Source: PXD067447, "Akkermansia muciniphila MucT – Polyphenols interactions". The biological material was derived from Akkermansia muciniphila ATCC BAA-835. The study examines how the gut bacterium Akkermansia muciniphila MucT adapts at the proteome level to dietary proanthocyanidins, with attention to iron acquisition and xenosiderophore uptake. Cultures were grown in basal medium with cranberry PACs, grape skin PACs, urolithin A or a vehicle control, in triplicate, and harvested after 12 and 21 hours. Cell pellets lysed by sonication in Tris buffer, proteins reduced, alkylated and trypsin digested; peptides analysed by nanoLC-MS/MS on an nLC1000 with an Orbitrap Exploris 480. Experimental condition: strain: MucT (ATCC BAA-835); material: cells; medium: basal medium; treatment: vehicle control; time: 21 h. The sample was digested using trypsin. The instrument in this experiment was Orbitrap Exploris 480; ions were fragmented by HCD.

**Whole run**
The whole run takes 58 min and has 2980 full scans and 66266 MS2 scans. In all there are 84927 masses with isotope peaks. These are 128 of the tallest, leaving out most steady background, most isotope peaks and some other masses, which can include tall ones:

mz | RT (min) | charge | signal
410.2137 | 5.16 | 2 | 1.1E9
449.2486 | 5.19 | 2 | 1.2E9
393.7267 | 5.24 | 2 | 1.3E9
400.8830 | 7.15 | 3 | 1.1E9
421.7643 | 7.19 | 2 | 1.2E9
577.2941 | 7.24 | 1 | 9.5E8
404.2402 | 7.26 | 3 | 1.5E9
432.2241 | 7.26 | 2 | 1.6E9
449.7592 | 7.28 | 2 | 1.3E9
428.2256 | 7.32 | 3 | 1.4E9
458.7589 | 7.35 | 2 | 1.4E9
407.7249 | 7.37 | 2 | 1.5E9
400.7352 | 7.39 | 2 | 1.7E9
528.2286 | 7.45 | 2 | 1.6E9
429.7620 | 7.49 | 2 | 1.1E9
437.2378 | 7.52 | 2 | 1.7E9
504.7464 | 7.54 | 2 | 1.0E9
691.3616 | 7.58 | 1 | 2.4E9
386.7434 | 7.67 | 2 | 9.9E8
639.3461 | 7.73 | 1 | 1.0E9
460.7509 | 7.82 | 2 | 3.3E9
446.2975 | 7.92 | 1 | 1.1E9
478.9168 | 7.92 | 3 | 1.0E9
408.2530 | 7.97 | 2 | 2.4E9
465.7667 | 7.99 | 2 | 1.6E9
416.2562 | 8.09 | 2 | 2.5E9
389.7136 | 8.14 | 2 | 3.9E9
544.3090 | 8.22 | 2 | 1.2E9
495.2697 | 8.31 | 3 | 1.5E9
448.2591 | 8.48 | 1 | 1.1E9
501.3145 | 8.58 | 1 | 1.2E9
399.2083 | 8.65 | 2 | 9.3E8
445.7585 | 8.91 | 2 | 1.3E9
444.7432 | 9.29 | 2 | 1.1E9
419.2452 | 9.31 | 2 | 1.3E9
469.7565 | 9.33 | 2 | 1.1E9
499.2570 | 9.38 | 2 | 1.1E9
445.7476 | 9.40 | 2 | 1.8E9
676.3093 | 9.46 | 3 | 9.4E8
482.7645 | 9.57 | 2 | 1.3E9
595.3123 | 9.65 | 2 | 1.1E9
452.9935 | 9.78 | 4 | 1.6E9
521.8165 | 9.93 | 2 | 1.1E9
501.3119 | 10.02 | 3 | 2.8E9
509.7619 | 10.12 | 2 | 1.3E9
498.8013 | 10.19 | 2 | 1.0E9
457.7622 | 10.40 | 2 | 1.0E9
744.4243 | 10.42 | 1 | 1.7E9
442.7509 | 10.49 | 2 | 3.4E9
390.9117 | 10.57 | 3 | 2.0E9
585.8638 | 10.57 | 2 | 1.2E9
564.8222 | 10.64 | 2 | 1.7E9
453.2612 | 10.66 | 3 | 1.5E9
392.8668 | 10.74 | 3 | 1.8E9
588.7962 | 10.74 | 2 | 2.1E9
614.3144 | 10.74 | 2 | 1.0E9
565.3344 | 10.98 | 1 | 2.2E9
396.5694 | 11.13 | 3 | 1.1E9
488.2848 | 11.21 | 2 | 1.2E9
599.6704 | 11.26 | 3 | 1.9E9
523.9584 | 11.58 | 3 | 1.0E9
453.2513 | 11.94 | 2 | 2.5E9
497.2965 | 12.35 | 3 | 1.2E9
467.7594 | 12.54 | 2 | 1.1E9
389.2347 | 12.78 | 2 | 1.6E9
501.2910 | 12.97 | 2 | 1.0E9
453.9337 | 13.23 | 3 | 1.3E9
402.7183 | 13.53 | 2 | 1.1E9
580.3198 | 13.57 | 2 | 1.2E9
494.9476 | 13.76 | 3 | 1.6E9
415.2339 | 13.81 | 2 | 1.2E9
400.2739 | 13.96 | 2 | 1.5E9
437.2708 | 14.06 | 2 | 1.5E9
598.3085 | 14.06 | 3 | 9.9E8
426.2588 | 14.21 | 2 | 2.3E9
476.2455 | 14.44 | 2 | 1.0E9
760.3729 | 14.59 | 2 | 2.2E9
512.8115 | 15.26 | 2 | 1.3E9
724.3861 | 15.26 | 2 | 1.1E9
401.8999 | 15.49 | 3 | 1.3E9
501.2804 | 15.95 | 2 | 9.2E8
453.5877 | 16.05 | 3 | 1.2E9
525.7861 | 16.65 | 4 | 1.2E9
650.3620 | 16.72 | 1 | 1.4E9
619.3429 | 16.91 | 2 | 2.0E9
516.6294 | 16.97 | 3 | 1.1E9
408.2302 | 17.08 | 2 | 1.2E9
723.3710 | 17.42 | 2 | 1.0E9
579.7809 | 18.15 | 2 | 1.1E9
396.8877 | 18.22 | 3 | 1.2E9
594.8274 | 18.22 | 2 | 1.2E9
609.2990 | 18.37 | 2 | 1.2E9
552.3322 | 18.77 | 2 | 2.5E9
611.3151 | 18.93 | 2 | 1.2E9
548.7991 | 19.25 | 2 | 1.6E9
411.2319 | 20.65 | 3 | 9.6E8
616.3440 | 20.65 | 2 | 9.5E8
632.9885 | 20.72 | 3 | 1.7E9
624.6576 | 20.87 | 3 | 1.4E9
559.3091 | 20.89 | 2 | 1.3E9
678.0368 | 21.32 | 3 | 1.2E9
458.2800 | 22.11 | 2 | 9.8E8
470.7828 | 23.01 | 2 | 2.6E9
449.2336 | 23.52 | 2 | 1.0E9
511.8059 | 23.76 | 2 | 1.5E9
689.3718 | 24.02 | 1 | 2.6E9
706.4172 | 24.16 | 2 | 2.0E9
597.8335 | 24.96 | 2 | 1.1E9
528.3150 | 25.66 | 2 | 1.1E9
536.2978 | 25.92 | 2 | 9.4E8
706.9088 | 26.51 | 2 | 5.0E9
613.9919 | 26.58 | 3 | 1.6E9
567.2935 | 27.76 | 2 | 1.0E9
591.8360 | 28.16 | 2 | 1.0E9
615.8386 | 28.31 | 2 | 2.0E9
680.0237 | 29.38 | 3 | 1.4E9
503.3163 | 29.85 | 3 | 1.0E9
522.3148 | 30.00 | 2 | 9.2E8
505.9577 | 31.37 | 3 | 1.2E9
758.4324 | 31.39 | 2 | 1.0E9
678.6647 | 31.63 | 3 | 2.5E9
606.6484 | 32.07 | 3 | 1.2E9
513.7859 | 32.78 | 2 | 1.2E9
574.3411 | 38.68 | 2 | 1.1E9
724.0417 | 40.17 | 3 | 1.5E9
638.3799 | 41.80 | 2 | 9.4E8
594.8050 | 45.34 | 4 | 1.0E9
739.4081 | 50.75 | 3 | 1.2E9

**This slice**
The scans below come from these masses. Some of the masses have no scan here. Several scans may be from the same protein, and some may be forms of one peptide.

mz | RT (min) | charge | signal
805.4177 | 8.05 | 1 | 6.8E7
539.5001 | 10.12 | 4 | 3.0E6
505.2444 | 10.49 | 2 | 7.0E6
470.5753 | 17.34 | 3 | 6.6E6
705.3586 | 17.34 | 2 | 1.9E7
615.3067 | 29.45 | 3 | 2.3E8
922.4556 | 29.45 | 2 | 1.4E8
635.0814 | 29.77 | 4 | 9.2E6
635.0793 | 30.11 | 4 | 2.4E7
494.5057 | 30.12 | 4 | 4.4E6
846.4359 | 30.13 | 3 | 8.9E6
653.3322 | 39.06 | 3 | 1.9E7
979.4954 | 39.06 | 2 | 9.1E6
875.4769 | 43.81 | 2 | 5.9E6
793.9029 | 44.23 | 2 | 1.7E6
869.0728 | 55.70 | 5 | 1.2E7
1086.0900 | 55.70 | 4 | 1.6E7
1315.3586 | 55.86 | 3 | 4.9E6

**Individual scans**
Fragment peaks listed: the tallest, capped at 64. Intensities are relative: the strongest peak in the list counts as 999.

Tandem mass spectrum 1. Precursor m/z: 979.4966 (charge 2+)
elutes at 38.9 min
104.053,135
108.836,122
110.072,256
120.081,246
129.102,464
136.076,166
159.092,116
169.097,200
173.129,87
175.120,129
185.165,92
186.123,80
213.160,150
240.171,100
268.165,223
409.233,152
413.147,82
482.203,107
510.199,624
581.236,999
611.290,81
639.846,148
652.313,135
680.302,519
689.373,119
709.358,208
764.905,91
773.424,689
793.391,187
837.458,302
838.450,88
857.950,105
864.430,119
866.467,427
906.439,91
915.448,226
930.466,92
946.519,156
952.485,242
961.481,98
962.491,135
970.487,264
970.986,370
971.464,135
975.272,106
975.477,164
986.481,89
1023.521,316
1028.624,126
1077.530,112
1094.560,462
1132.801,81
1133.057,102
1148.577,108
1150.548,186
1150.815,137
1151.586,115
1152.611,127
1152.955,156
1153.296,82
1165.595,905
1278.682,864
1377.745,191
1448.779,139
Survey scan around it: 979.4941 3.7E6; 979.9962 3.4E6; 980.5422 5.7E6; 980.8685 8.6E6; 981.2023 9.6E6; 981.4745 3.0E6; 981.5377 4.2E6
Peptide matches:
#1 [Gln->pyro-Glu]-QDWPAVIAAADKYRENK 0.99
Protein: Tetratricopeptide TPR_2 repeat protein (Amuc_0544, B2UP12)
Peak identities:
* 709.358 = y5+
* 837.458 = y6+
* 952.485 = y7+
* 1023.521 = y8+
* 1094.560 = y9+
* 1165.595 = y10+
* 1278.682 = y11+
* 639.846 = y11++
* 1377.745 = y12+
* 689.373 = y12++
* 1448.779 = y13+
* 773.424 = y14++
* 866.467 = y15++
* 413.147 = b3+
* 510.199 = b4+
* 581.236 = b5+
* 680.302 = b6+
* 793.391 = b7+
* 864.430 = b8+
* 906.439 = b16++
* 129.102 = y1-H2O+
* 1077.530 = y9-NH3+
* 1148.577 = y10-NH3+
* 764.905 = y14-NH3++
* 857.950 = y15-NH3++
* 482.203 = a4+
* 652.313 = a6+
* 970.487 = prec-H2O++
* 970.986 = prec-NH3++
* 169.097 = int(PA)
* 185.165 = int(VI-CO)
* 213.160 = int(VI)
* 268.165 = int(PAV)
* 136.076 = imm Y
* 159.092 = imm W

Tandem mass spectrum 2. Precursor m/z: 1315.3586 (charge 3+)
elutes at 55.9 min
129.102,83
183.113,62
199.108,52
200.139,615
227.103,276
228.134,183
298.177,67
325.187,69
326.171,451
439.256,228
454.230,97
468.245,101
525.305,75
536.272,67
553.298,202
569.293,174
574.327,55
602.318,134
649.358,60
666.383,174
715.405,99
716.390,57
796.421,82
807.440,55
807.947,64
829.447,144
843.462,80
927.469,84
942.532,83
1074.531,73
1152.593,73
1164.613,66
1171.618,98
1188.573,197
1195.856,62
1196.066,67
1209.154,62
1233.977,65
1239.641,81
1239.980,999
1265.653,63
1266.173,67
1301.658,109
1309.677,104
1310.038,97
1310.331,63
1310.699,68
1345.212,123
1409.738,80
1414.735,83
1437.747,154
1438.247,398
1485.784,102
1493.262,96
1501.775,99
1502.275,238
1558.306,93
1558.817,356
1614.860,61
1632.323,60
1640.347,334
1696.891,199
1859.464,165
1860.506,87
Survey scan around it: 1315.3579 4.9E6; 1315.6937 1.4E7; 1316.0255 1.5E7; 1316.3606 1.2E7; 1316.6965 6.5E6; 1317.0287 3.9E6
Peptide matches:
#1 NLPEVLYLQGEAYLKQNELDKALINFMNITGTYK 0.99
Protein: Tetratricopeptide TPR_2 repeat protein (Amuc_0544, B2UP12)
Peak identities:
* 468.245 = y4+
* 569.293 = y5+
* 796.421 = y7+
* 927.469 = y8+
* 1074.531 = y9+
* 1188.573 = y10+
* 1301.658 = y11+
* 1414.735 = y12+
* 1485.784 = y13+
* 807.440 = y14++
* 1437.747 = y25++
* 1501.775 = y26++
* 1558.306 = y27++
* 1239.641 = y32+++
* 228.134 = b2+
* 325.187 = b3+
* 454.230 = b4+
* 553.298 = b5+
* 666.383 = b6+
* 829.447 = b7+
* 942.532 = b8+
* 1265.653 = b22++
* 129.102 = y1-H2O+
* 1493.262 = y26-NH3++
* 536.272 = b5-NH3+
* 649.358 = b6-NH3+
* 200.139 = a2+
* 525.305 = a5+
* 1309.677 = prec-NH3+++
* 326.171 = int(PEV)
* 439.256 = int(LPEV)
* 602.318 = int(PEVLY)
* 715.405 = int(PEVLYL)
* 807.947 = y14++ isotope
* 1438.247 = y25++ isotope
* 1502.275 = y26++ isotope

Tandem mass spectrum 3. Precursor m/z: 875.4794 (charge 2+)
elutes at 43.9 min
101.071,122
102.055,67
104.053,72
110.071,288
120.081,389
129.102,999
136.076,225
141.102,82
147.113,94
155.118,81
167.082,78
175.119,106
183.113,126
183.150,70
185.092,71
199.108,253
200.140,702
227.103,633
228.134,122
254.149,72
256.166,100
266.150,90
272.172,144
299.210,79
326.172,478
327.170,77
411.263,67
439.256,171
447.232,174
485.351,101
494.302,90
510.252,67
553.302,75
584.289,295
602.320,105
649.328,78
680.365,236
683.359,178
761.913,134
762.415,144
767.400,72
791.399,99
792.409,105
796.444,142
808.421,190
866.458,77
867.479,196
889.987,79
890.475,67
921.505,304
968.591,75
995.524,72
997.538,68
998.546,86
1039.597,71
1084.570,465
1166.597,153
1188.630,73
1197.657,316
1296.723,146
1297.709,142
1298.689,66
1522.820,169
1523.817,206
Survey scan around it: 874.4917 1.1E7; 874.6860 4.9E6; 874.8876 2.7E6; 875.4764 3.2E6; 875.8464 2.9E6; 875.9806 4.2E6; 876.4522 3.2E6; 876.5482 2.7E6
Peptide matches:
#1 NLPEVLYLQGEAYLK 0.99
Protein: Tetratricopeptide TPR_2 repeat protein (Amuc_0544, B2UP12)
Peak identities:
* 147.113 = y1+
* 494.302 = y4+
* 680.365 = y6+
* 808.421 = y7+
* 921.505 = y8+
* 1084.570 = y9+
* 1197.657 = y10+
* 1296.723 = y11+
* 1522.820 = y13+
* 761.913 = y13++
* 228.134 = b2+
* 553.302 = b5+
* 129.102 = y1-H2O+
* 791.399 = y7-NH3+
* 200.140 = a2+
* 326.172 = int(PEV)
* 439.256 = int(LPEV)
* 602.320 = int(PEVLY)
* 101.071 = imm Q
* 102.055 = imm E
* 136.076 = imm Y
* 762.415 = y13++ isotope
* 1523.817 = y13+ isotope

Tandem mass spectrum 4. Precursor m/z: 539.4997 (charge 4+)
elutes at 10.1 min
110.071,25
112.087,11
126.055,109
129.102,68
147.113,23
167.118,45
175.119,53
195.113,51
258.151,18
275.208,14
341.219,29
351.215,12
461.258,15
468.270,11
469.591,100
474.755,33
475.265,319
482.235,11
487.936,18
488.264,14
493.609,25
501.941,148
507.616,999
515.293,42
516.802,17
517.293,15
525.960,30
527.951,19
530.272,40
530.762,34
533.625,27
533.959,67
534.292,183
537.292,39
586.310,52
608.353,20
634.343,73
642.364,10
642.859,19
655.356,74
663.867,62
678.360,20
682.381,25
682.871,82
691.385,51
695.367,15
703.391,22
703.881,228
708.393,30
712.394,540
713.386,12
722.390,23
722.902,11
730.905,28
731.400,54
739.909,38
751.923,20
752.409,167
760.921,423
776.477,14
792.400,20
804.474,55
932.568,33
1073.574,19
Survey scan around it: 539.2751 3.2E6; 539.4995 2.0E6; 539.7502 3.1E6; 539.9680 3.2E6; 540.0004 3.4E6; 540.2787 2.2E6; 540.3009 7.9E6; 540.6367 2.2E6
Peptide matches:
#1 M[Oxidation]MRDELSKEESSSNPDRK 0.30
#2 MM[Oxidation]RDELSKEESSSNPDRK 0.30
#3 anything else 0.40
Protein: Tetratricopeptide TPR_2 repeat protein (Amuc_0544, B2UP12), if the peptide is right
Peak identities (top candidate):
* 147.113 = y1+
* 515.293 = y4+
* 258.151 = y4++
* 129.102 = y1-H2O+
* 112.087 = imm R-NH3

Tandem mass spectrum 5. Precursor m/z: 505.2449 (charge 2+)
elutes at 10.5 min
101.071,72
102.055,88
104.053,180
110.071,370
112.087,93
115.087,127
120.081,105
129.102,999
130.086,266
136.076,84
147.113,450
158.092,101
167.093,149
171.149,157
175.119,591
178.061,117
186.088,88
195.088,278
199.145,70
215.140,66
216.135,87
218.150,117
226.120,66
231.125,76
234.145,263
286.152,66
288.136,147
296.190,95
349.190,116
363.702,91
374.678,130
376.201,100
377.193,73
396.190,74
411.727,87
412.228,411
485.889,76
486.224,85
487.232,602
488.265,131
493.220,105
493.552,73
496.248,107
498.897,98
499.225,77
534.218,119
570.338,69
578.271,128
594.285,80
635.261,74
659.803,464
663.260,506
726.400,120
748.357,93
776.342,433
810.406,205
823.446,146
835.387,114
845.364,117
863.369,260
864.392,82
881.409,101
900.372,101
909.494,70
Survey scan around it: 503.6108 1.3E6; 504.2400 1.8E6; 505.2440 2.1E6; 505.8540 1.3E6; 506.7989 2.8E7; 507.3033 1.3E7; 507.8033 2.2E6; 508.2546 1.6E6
Peptide matches:
#1 MMRDELSK 0.99
Protein: Tetratricopeptide TPR_2 repeat protein (Amuc_0544, B2UP12)
Peak identities:
* 147.113 = y1+
* 234.145 = y2+
* 534.218 = b4+
* 663.260 = b5+
* 776.342 = b6+
* 863.369 = b7+
* 129.102 = y1-H2O+
* 130.086 = y1-NH3+
* 216.135 = y2-H2O+
* 845.364 = b7-H2O+
* 635.261 = a5+
* 102.055 = imm E
* 104.053 = imm M
* 112.087 = imm R-NH3

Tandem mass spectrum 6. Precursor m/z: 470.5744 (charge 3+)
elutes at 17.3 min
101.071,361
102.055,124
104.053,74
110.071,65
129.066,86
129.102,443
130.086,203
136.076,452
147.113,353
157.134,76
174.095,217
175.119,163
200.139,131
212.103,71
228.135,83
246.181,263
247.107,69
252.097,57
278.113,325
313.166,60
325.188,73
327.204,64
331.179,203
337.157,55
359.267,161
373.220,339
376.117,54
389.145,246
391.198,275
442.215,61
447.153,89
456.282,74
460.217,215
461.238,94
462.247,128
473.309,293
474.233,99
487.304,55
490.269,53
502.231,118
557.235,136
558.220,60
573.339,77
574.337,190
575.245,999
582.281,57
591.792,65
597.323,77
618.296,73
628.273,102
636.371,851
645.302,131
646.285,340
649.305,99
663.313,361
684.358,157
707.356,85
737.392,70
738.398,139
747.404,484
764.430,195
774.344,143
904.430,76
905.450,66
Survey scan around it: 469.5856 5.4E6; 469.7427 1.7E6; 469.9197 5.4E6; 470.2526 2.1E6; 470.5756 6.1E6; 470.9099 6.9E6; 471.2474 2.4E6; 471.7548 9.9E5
Peptide matches:
#1 KAMEDAQYNLVK 0.99
Protein: Tetratricopeptide TPR_2 repeat protein (Amuc_0544, B2UP12)
Peak identities:
* 147.113 = y1+
* 246.181 = y2+
* 359.267 = y3+
* 473.309 = y4+
* 636.371 = y5+
* 764.430 = y6+
* 200.139 = b2+
* 331.179 = b3+
* 460.217 = b4+
* 575.245 = b5+
* 646.285 = b6+
* 774.344 = b7+
* 129.102 = y1-H2O+
* 130.086 = y1-NH3+
* 456.282 = y4-NH3+
* 747.404 = y6-NH3+
* 313.166 = b3-H2O+
* 442.215 = b4-H2O+
* 557.235 = b5-H2O+
* 558.220 = b5-NH3+
* 628.273 = b6-H2O+
* 228.135 = int(NL)
* 278.113 = int(YN)
* 327.204 = int(NLV)
* 376.117 = int(MED)
* 391.198 = int(YNL)
* 447.153 = int(AMED)
* 490.269 = int(YNLV)
* 101.071 = imm Q
* 102.055 = imm E
* 104.053 = imm M
* 136.076 = imm Y

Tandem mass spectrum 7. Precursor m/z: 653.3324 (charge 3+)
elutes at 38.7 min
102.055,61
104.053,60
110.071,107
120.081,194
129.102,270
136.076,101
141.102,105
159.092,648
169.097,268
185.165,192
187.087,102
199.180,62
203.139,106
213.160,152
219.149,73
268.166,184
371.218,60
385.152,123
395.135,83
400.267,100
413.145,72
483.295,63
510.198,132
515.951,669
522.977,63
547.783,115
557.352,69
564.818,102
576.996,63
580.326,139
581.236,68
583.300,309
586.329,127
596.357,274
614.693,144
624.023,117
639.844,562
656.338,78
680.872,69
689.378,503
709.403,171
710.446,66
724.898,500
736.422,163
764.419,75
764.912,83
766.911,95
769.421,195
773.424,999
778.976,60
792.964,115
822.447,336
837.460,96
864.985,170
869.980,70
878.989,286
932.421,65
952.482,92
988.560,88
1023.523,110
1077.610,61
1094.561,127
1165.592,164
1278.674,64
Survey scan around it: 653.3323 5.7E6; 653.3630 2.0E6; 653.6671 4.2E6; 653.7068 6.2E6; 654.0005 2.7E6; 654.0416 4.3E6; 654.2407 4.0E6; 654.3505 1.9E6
The same neutral mass as scan 1, in a different charge state and at about the same time. Shared peaks include that scan's y7+, y8+, y9+, y10+, y11+, y11++, y12++ and y14++.
Peptide matches:
#1 [Gln->pyro-Glu]-QDWPAVIAAADKYRENK 0.99
Protein: Tetratricopeptide TPR_2 repeat protein (Amuc_0544, B2UP12)
Peak identities:
* 837.460 = y6+
* 952.482 = y7+
* 1023.523 = y8+
* 1094.561 = y9+
* 547.783 = y9++
* 1165.592 = y10+
* 583.300 = y10++
* 1278.674 = y11+
* 639.844 = y11++
* 689.378 = y12++
* 724.898 = y13++
* 773.424 = y14++
* 515.951 = y14+++
* 413.145 = b3+
* 510.198 = b4+
* 581.236 = b5+
* 129.102 = y1-H2O+
* 187.087 = y3-NH3++
* 680.872 = y12-NH3++
* 764.419 = y14-H2O++
* 764.912 = y14-NH3++
* 395.135 = b3-H2O+
* 385.152 = a3+
* 141.102 = int(PA-CO)
* 169.097 = int(PA)
* 185.165 = int(VI-CO)
* 213.160 = int(VI)
* 268.166 = int(PAV)
* 102.055 = imm E
* 136.076 = imm Y
* 159.092 = imm W

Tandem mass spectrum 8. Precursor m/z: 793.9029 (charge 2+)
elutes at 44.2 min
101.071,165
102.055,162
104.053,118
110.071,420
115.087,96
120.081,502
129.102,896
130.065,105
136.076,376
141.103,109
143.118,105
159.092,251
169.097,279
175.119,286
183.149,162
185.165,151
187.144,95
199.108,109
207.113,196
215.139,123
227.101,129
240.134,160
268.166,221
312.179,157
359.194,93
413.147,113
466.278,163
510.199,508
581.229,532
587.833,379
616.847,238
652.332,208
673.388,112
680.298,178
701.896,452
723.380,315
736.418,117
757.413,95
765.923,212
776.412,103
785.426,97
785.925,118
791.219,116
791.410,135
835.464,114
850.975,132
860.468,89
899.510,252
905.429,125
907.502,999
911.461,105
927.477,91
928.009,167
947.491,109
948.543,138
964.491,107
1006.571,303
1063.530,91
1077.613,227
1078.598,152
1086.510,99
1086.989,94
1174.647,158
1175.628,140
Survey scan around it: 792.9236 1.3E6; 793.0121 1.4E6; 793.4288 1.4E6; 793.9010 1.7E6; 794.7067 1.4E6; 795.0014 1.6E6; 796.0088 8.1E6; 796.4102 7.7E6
Compared with scan 7, this peptide measures about 371.18 Da lighter. The peaks in common include that scan's b3+ and b4+. Shifted by that mass, divided by the ion's charge: scan 7's y6+ to 466.278 (y3+ here), y9+ to 723.380 (y6+ here), y11+ to 907.502 (y8+ here), y14++ to 587.833 (y11++ here).
Peptide matches:
#1 [Gln->pyro-Glu]-QDWPAVIAAADKYR 0.99
Protein: Tetratricopeptide TPR_2 repeat protein (Amuc_0544, B2UP12)
Peak identities:
* 175.119 = y1+
* 466.278 = y3+
* 723.380 = y6+
* 907.502 = y8+
* 1006.571 = y9+
* 1077.613 = y10+
* 1174.647 = y11+
* 587.833 = y11++
* 413.147 = b3+
* 510.199 = b4+
* 680.298 = b6+
* 776.412 = y7-H2O+
* 268.166 = int(PAV)
* 101.071 = imm Q
* 136.076 = imm Y
* 159.092 = imm W

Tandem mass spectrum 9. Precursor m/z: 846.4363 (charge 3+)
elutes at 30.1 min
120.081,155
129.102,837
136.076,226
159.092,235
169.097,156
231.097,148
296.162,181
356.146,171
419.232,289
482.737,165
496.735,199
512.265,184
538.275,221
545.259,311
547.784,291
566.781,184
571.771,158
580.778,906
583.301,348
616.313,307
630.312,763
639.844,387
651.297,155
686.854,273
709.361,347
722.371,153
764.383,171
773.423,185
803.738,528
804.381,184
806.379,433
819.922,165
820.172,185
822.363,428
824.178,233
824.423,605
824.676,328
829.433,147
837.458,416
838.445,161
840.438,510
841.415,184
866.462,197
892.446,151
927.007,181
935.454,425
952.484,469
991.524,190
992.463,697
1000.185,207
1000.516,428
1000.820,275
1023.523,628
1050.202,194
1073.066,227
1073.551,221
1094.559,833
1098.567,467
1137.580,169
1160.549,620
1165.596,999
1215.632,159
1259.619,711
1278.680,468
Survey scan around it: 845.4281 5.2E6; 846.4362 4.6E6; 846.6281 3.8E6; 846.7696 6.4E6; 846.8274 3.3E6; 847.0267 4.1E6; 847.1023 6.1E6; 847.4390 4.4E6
Compared with scan 1, this peptide measures about 579.31 Da heavier. Shared peaks include scan 1's y7+, y8+, y9+, y10+, y11+, y11++, y14++ and y15++. Moved by the same mass: that scan's b3+ to 992.463 (b8+ here), b5+ to 1160.549 (b10+ here), b6+ to 1259.619 (b11+ here).
Peptide matches:
#1 FTSARQDWPAVIAAADKYRENK 0.99
Protein: Tetratricopeptide TPR_2 repeat protein (Amuc_0544, B2UP12)
Peak identities:
* 709.361 = y5+
* 837.458 = y6+
* 419.232 = y6++
* 952.484 = y7+
* 1023.523 = y8+
* 512.265 = y8++
* 1094.559 = y9+
* 547.784 = y9++
* 1165.596 = y10+
* 583.301 = y10++
* 1278.680 = y11+
* 639.844 = y11++
* 773.423 = y14++
* 866.462 = y15++
* 806.379 = b7+
* 992.463 = b8+
* 496.735 = b8++
* 545.259 = b9++
* 1160.549 = b10+
* 580.778 = b10++
* 1259.619 = b11+
* 630.312 = b11++
* 686.854 = b12++
* 722.371 = b13++
* 129.102 = y1-H2O+
* 935.454 = y7-NH3+
* 571.771 = b10-H2O++
* 840.438 = prec-H2O+++
* 169.097 = int(PA)
* 120.081 = imm F
* 136.076 = imm Y
* 159.092 = imm W

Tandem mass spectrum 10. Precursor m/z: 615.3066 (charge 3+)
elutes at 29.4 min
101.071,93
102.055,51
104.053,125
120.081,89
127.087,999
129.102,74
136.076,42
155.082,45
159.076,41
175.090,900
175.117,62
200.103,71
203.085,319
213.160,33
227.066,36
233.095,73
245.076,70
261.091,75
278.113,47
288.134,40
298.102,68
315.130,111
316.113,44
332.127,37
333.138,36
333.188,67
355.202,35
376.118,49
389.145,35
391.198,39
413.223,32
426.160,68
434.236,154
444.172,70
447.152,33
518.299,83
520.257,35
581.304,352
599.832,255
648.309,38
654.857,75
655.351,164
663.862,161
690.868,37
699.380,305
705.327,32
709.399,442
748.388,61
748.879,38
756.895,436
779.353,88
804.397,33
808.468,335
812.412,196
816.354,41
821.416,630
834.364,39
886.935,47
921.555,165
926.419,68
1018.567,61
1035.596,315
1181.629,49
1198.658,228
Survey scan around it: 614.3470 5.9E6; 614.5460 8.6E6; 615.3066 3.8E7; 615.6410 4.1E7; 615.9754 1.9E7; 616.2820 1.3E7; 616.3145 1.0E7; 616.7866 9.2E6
Peptide matches:
#1 AMEDAQYNLVKFTSAR 0.99
Protein: Tetratricopeptide TPR_2 repeat protein (Amuc_0544, B2UP12)
Peak identities:
* 175.117 = y1+
* 333.188 = y3+
* 434.236 = y4+
* 581.304 = y5+
* 709.399 = y6+
* 355.202 = y6++
* 808.468 = y7+
* 921.555 = y8+
* 1035.596 = y9+
* 518.299 = y9++
* 1198.658 = y10+
* 599.832 = y10++
* 663.862 = y11++
* 699.380 = y12++
* 756.895 = y13++
* 821.416 = y14++
* 886.935 = y15++
* 203.085 = b2+
* 332.127 = b3+
* 447.152 = b4+
* 1018.567 = y9-NH3+
* 1181.629 = y10-NH3+
* 654.857 = y11-H2O++
* 655.351 = y11-NH3++
* 690.868 = y12-NH3++
* 748.388 = y13-NH3++
* 812.412 = y14-H2O++
* 175.090 = a2+
* 200.103 = int(AQ)
* 213.160 = int(LV)
* 227.066 = int(ED-H2O)
* 233.095 = int(ME-CO)
* 245.076 = int(ED)
* 261.091 = int(ME)
* 278.113 = int(YN)
* 298.102 = int(EDA-H2O)
* 315.130 = int(DAQ)
* 316.113 = int(EDA)
* 376.118 = int(MED)
* 391.198 = int(YNL)
* 444.172 = int(EDAQ)
* 101.071 = imm Q
* 102.055 = imm E
* 104.053 = imm M
* 120.081 = imm F
* 136.076 = imm Y
Likely interfering peptide: GTFFMQGCNVK, charge 2, m/z 616.29; its peaks: b2+ 159.076, y5+ 520.257, y6+ 648.309, y7+ 779.353, y8+ 926.419

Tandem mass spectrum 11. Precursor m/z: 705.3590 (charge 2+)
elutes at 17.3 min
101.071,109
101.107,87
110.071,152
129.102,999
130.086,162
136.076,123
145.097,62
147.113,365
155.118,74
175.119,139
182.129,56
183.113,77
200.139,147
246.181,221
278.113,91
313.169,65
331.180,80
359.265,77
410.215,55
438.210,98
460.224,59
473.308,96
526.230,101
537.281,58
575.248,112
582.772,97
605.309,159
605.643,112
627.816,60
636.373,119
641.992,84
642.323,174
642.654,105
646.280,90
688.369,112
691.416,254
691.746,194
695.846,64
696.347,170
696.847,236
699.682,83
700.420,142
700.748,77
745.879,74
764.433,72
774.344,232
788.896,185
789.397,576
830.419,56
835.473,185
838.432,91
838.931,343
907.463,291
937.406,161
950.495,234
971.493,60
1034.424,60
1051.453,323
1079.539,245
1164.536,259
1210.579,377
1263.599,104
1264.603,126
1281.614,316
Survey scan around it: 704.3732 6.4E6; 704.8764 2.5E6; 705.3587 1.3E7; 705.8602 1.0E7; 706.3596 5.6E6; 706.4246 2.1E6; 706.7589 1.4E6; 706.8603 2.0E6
The same neutral mass as scan 6, in a different charge state and at about the same time. The peaks in common include scan 6's b6+, b7+, y1+, y2+, y3+, y4+, y5+ and y6+.
Peptide matches:
#1 KAMEDAQYNLVK 0.99
Protein: Tetratricopeptide TPR_2 repeat protein (Amuc_0544, B2UP12)
Peak identities:
* 147.113 = y1+
* 246.181 = y2+
* 359.265 = y3+
* 473.308 = y4+
* 636.373 = y5+
* 764.433 = y6+
* 835.473 = y7+
* 950.495 = y8+
* 1079.539 = y9+
* 1210.579 = y10+
* 1281.614 = y11+
* 200.139 = b2+
* 331.180 = b3+
* 460.224 = b4+
* 575.248 = b5+
* 646.280 = b6+
* 774.344 = b7+
* 937.406 = b8+
* 1051.453 = b9+
* 526.230 = b9++
* 1164.536 = b10+
* 582.772 = b10++
* 1263.599 = b11+
* 129.102 = y1-H2O+
* 130.086 = y1-NH3+
* 182.129 = b2-H2O+
* 183.113 = b2-NH3+
* 313.169 = b3-H2O+
* 1034.424 = b9-NH3+
* 101.107 = a1+
* 696.347 = prec-H2O++
* 696.847 = prec-NH3++
* 278.113 = int(YN)
* 101.071 = imm Q
* 136.076 = imm Y
* 1264.603 = b11+ isotope

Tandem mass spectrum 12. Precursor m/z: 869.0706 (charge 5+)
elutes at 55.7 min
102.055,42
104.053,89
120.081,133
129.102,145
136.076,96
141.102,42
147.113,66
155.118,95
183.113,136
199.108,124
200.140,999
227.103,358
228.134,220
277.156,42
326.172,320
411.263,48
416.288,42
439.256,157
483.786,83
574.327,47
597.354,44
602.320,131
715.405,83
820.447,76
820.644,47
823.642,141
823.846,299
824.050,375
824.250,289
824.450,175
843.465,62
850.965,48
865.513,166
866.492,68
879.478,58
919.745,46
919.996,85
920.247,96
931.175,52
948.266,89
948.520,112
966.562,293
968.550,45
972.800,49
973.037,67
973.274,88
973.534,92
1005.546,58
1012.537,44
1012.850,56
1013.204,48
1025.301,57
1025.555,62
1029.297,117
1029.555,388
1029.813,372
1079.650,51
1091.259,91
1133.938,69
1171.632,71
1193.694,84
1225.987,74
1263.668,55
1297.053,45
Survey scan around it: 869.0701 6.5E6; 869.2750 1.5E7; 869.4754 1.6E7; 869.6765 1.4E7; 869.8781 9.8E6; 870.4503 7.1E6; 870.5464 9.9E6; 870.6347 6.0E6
Relative to scan 2, the neutral mass is about 397.26 Da heavier. Recurring here: scan 2's b2+. Shifted by that mass: scan 2's y4+ to 865.513 (y8+ here), y5+ to 966.562 (y9+ here), y7+ to 1193.694 (y11+ here).
Peptide matches:
#1 NLPEVLYLQGEAYLKQNELDKALINFMNITGTYKGLVK 0.90
Protein: Tetratricopeptide TPR_2 repeat protein (Amuc_0544, B2UP12)
Peak identities:
* 147.113 = y1+
* 416.288 = y4+
* 865.513 = y8+
* 966.562 = y9+
* 483.786 = y9++
* 1079.650 = y10+
* 1193.694 = y11+
* 597.354 = y11++
* 1005.546 = y26+++
* 1091.259 = y29+++
* 1133.938 = y30+++
* 1171.632 = y31+++
* 1225.987 = y32+++
* 1263.668 = y33+++
* 823.642 = y36^5
* 228.134 = b2+
* 129.102 = y1-H2O+
* 200.140 = a2+
* 326.172 = int(PEV)
* 439.256 = int(LPEV)
* 602.320 = int(PEVLY)
* 715.405 = int(PEVLYL)
* 102.055 = imm E
* 104.053 = imm M
* 120.081 = imm F
* 136.076 = imm Y
* 823.846 = y36^5 isotope
* 824.050 = y36^5 2nd isotope
* 824.250 = y36^5 3rd isotope

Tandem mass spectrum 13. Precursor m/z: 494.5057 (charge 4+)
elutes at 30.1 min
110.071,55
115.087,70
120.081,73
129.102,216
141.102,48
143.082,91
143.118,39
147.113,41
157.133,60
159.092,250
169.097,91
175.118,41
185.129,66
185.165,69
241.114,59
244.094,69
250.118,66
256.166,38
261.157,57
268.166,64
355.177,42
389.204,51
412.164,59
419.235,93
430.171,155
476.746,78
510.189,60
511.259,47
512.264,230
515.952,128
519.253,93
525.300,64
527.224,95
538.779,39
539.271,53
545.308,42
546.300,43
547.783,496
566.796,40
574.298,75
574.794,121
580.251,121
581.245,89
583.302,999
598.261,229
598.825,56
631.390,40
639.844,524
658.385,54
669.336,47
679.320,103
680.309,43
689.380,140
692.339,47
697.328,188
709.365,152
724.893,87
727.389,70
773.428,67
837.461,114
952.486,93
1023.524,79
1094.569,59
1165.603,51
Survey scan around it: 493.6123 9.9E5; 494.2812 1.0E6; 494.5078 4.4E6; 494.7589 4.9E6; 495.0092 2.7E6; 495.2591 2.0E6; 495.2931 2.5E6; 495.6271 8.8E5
Relative to scan 1, the neutral mass is about 17.02 Da heavier. Recurring here: that scan's y5+, y6+, y9+, y10+, y11++, y12++ and y14++. Shifted by that mass: scan 1's b3+ to 430.171, b4+ to 527.224, b5+ to 598.261, b6+ to 697.328.
Peptide matches:
#1 QDWPAVIAAADKYRENK 0.99
Protein: Tetratricopeptide TPR_2 repeat protein (Amuc_0544, B2UP12)
Peak identities:
* 147.113 = y1+
* 261.157 = y2+
* 546.300 = y4+
* 709.365 = y5+
* 837.461 = y6+
* 419.235 = y6++
* 476.746 = y7++
* 512.264 = y8++
* 1094.569 = y9+
* 547.783 = y9++
* 1165.603 = y10+
* 583.302 = y10++
* 389.204 = y10+++
* 639.844 = y11++
* 689.380 = y12++
* 724.893 = y13++
* 773.428 = y14++
* 515.952 = y14+++
* 244.094 = b2+
* 430.171 = b3+
* 527.224 = b4+
* 598.261 = b5+
* 697.328 = b6+
* 952.486 = b9+
* 1023.524 = b10+
* 129.102 = y1-H2O+
* 692.339 = y5-NH3+
* 538.779 = y9-H2O++
* 539.271 = y9-NH3++
* 574.298 = y10-H2O++
* 574.794 = y10-NH3++
* 412.164 = b3-H2O+
* 580.251 = b5-H2O+
* 581.245 = b5-NH3+
* 679.320 = b6-H2O+
* 680.309 = b6-NH3+
* 669.336 = a6+
* 115.087 = int(AA-CO)
* 141.102 = int(PA-CO)
* 143.082 = int(AA)
* 157.133 = int(IA-CO)
* 169.097 = int(PA)
* 185.129 = int(IA)
* 256.166 = int(IAA)
* 268.166 = int(PAV)
* 355.177 = int(WPA)
* 159.092 = imm W

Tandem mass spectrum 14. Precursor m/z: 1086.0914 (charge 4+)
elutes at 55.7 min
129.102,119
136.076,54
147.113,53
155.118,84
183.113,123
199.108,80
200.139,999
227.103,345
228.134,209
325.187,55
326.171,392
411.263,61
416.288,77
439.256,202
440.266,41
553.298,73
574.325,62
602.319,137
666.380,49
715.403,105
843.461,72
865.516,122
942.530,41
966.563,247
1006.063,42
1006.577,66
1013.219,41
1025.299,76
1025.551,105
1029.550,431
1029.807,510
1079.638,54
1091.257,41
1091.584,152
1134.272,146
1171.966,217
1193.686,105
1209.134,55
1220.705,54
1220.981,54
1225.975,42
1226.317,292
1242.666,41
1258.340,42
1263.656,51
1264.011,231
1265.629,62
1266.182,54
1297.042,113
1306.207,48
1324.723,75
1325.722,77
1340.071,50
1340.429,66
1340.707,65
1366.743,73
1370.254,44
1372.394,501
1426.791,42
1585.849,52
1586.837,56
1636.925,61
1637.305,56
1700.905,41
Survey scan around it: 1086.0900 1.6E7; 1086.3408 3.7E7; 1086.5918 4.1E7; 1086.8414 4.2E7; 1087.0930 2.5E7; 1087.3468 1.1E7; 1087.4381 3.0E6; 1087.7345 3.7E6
The same neutral mass as scan 12, at another charge and at about the same time. Shared peaks include scan 12's y4+, y8+, y9+, y10+, y11+, y29+++, y32+++ and y33+++.
Peptide matches:
#1 NLPEVLYLQGEAYLKQNELDKALINFMNITGTYKGLVK 0.90
Protein: Tetratricopeptide TPR_2 repeat protein (Amuc_0544, B2UP12)
Peak identities:
* 147.113 = y1+
* 416.288 = y4+
* 865.516 = y8+
* 966.563 = y9+
* 1079.638 = y10+
* 1193.686 = y11+
* 1324.723 = y12+
* 1585.849 = y14+
* 1006.063 = y18++
* 1091.257 = y29+++
* 1225.975 = y32+++
* 1263.656 = y33+++
* 228.134 = b2+
* 325.187 = b3+
* 553.298 = b5+
* 666.380 = b6+
* 942.530 = b8+
* 129.102 = y1-H2O+
* 1586.837 = b14-NH3+
* 1370.254 = b24-NH3++
* 1426.791 = b25-H2O++
* 200.139 = a2+
* 326.171 = int(PEV)
* 439.256 = int(LPEV)
* 602.319 = int(PEVLY)
* 715.403 = int(PEVLYL)
* 136.076 = imm Y
* 1091.584 = y29+++ isotope
* 1325.722 = y12+ isotope

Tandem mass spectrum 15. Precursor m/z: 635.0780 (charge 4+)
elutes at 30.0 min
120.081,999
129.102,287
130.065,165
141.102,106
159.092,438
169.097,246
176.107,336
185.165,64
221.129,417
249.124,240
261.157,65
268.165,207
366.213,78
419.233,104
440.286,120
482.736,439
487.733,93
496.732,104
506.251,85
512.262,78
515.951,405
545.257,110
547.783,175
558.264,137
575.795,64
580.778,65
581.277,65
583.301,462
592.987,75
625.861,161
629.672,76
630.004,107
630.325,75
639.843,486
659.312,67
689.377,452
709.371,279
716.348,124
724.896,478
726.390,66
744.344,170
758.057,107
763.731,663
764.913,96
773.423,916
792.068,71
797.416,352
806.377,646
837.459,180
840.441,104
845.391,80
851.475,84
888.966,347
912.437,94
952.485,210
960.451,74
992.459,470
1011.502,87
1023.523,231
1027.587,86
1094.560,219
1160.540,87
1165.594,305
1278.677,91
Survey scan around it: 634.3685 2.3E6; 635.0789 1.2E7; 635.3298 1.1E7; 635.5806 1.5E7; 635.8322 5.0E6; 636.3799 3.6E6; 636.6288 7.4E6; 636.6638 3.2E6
Same neutral mass as scan 9, in a different charge state and at about the same time. Shared peaks include scan 9's y8++, y9+, y9++, y10+, y10++, y11+, y11++ and y14++.
Peptide matches:
#1 FTSARQDWPAVIAAADKYRENK 0.99
Protein: Tetratricopeptide TPR_2 repeat protein (Amuc_0544, B2UP12)
Peak identities:
* 261.157 = y2+
* 837.459 = y6+
* 419.233 = y6++
* 952.485 = y7+
* 1023.523 = y8+
* 512.262 = y8++
* 1094.560 = y9+
* 547.783 = y9++
* 1165.594 = y10+
* 583.301 = y10++
* 1278.677 = y11+
* 639.843 = y11++
* 689.377 = y12++
* 724.896 = y13++
* 773.423 = y14++
* 515.951 = y14+++
* 763.731 = y20+++
* 797.416 = y21+++
* 249.124 = b2+
* 806.377 = b7+
* 992.459 = b8+
* 496.732 = b8++
* 545.257 = b9++
* 1160.540 = b10+
* 580.778 = b10++
* 129.102 = y1-H2O+
* 764.913 = y14-NH3++
* 487.733 = b8-H2O++
* 221.129 = a2+
* 141.102 = int(PA-CO)
* 169.097 = int(PA)
* 268.165 = int(PAV)
* 120.081 = imm F
* 159.092 = imm W
* 581.277 = b10++ isotope

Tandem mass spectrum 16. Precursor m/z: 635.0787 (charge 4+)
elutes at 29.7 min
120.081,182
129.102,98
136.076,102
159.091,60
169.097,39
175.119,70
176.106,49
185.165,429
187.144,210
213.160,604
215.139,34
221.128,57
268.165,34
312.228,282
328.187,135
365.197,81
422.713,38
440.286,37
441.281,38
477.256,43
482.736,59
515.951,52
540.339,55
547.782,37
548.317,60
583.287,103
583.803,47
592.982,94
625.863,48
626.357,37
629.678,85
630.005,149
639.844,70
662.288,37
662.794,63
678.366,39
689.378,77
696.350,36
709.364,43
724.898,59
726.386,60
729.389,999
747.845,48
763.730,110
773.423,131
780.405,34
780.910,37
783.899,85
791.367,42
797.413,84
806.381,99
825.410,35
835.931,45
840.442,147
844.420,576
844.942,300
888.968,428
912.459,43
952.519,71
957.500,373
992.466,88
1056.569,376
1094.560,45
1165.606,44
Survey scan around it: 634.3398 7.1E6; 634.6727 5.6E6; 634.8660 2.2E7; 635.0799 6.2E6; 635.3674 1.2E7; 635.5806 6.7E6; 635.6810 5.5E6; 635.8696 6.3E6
The same neutral mass as scan 9, in a different charge state and at about the same time. Shared peaks include scan 9's b7+, b8+, y5+, y9+, y9++, y10+, y11++ and y14++.
Peptide matches:
#1 FTSARQDWPAVIAAADKYRENK 0.90
Protein: Tetratricopeptide TPR_2 repeat protein (Amuc_0544, B2UP12)
Peak identities:
* 709.364 = y5+
* 1094.560 = y9+
* 547.782 = y9++
* 1165.606 = y10+
* 639.844 = y11++
* 689.378 = y12++
* 724.898 = y13++
* 773.423 = y14++
* 515.951 = y14+++
* 763.730 = y20+++
* 797.413 = y21+++
* 806.381 = b7+
* 992.466 = b8+
* 129.102 = y1-H2O+
* 221.128 = a2+
* 120.081 = imm F
* 136.076 = imm Y
* 159.091 = imm W

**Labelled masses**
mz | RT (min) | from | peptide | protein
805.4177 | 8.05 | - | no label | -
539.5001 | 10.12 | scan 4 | M[Oxidation]MRDELSKEESSSNPDRK (only a guess) | Tetratricopeptide TPR_2 repeat protein (B2UP12), if the peptide is right
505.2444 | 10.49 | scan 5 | MMRDELSK | Tetratricopeptide TPR_2 repeat protein (B2UP12)
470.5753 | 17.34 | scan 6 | KAMEDAQYNLVK | Tetratricopeptide TPR_2 repeat protein (B2UP12)
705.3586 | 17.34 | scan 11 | KAMEDAQYNLVK | Tetratricopeptide TPR_2 repeat protein (B2UP12)
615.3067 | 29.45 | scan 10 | AMEDAQYNLVKFTSAR | Tetratricopeptide TPR_2 repeat protein (B2UP12)
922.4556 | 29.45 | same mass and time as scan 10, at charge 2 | AMEDAQYNLVKFTSAR | Tetratricopeptide TPR_2 repeat protein (B2UP12)
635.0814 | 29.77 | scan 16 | FTSARQDWPAVIAAADKYRENK | Tetratricopeptide TPR_2 repeat protein (B2UP12)
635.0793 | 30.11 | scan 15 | FTSARQDWPAVIAAADKYRENK | Tetratricopeptide TPR_2 repeat protein (B2UP12)
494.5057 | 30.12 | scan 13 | QDWPAVIAAADKYRENK | Tetratricopeptide TPR_2 repeat protein (B2UP12)
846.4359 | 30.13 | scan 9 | FTSARQDWPAVIAAADKYRENK | Tetratricopeptide TPR_2 repeat protein (B2UP12)
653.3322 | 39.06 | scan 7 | [Gln->pyro-Glu]-QDWPAVIAAADKYRENK | Tetratricopeptide TPR_2 repeat protein (B2UP12)
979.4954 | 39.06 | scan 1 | [Gln->pyro-Glu]-QDWPAVIAAADKYRENK | Tetratricopeptide TPR_2 repeat protein (B2UP12)
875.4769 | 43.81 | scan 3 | NLPEVLYLQGEAYLK | Tetratricopeptide TPR_2 repeat protein (B2UP12)
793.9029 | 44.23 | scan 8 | [Gln->pyro-Glu]-QDWPAVIAAADKYR | Tetratricopeptide TPR_2 repeat protein (B2UP12)
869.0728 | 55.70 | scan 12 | NLPEVLYLQGEAYLKQNELDKALINFMNITGTYKGLVK | Tetratricopeptide TPR_2 repeat protein (B2UP12)
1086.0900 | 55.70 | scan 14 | NLPEVLYLQGEAYLKQNELDKALINFMNITGTYKGLVK | Tetratricopeptide TPR_2 repeat protein (B2UP12)
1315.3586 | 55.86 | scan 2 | NLPEVLYLQGEAYLKQNELDKALINFMNITGTYK | Tetratricopeptide TPR_2 repeat protein (B2UP12)

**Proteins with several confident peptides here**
- Scans 1, 2, 3, 5, 6, 7, 8, 9, 10, 11, 12, 13, 14, 15 and 16: 9 peptides of Tetratricopeptide TPR_2 repeat protein (Amuc_0544, B2UP12). These scans cover residues 887-894, 904-937 and 942-979 of its 1077 residues. Scan 4 may belong here too.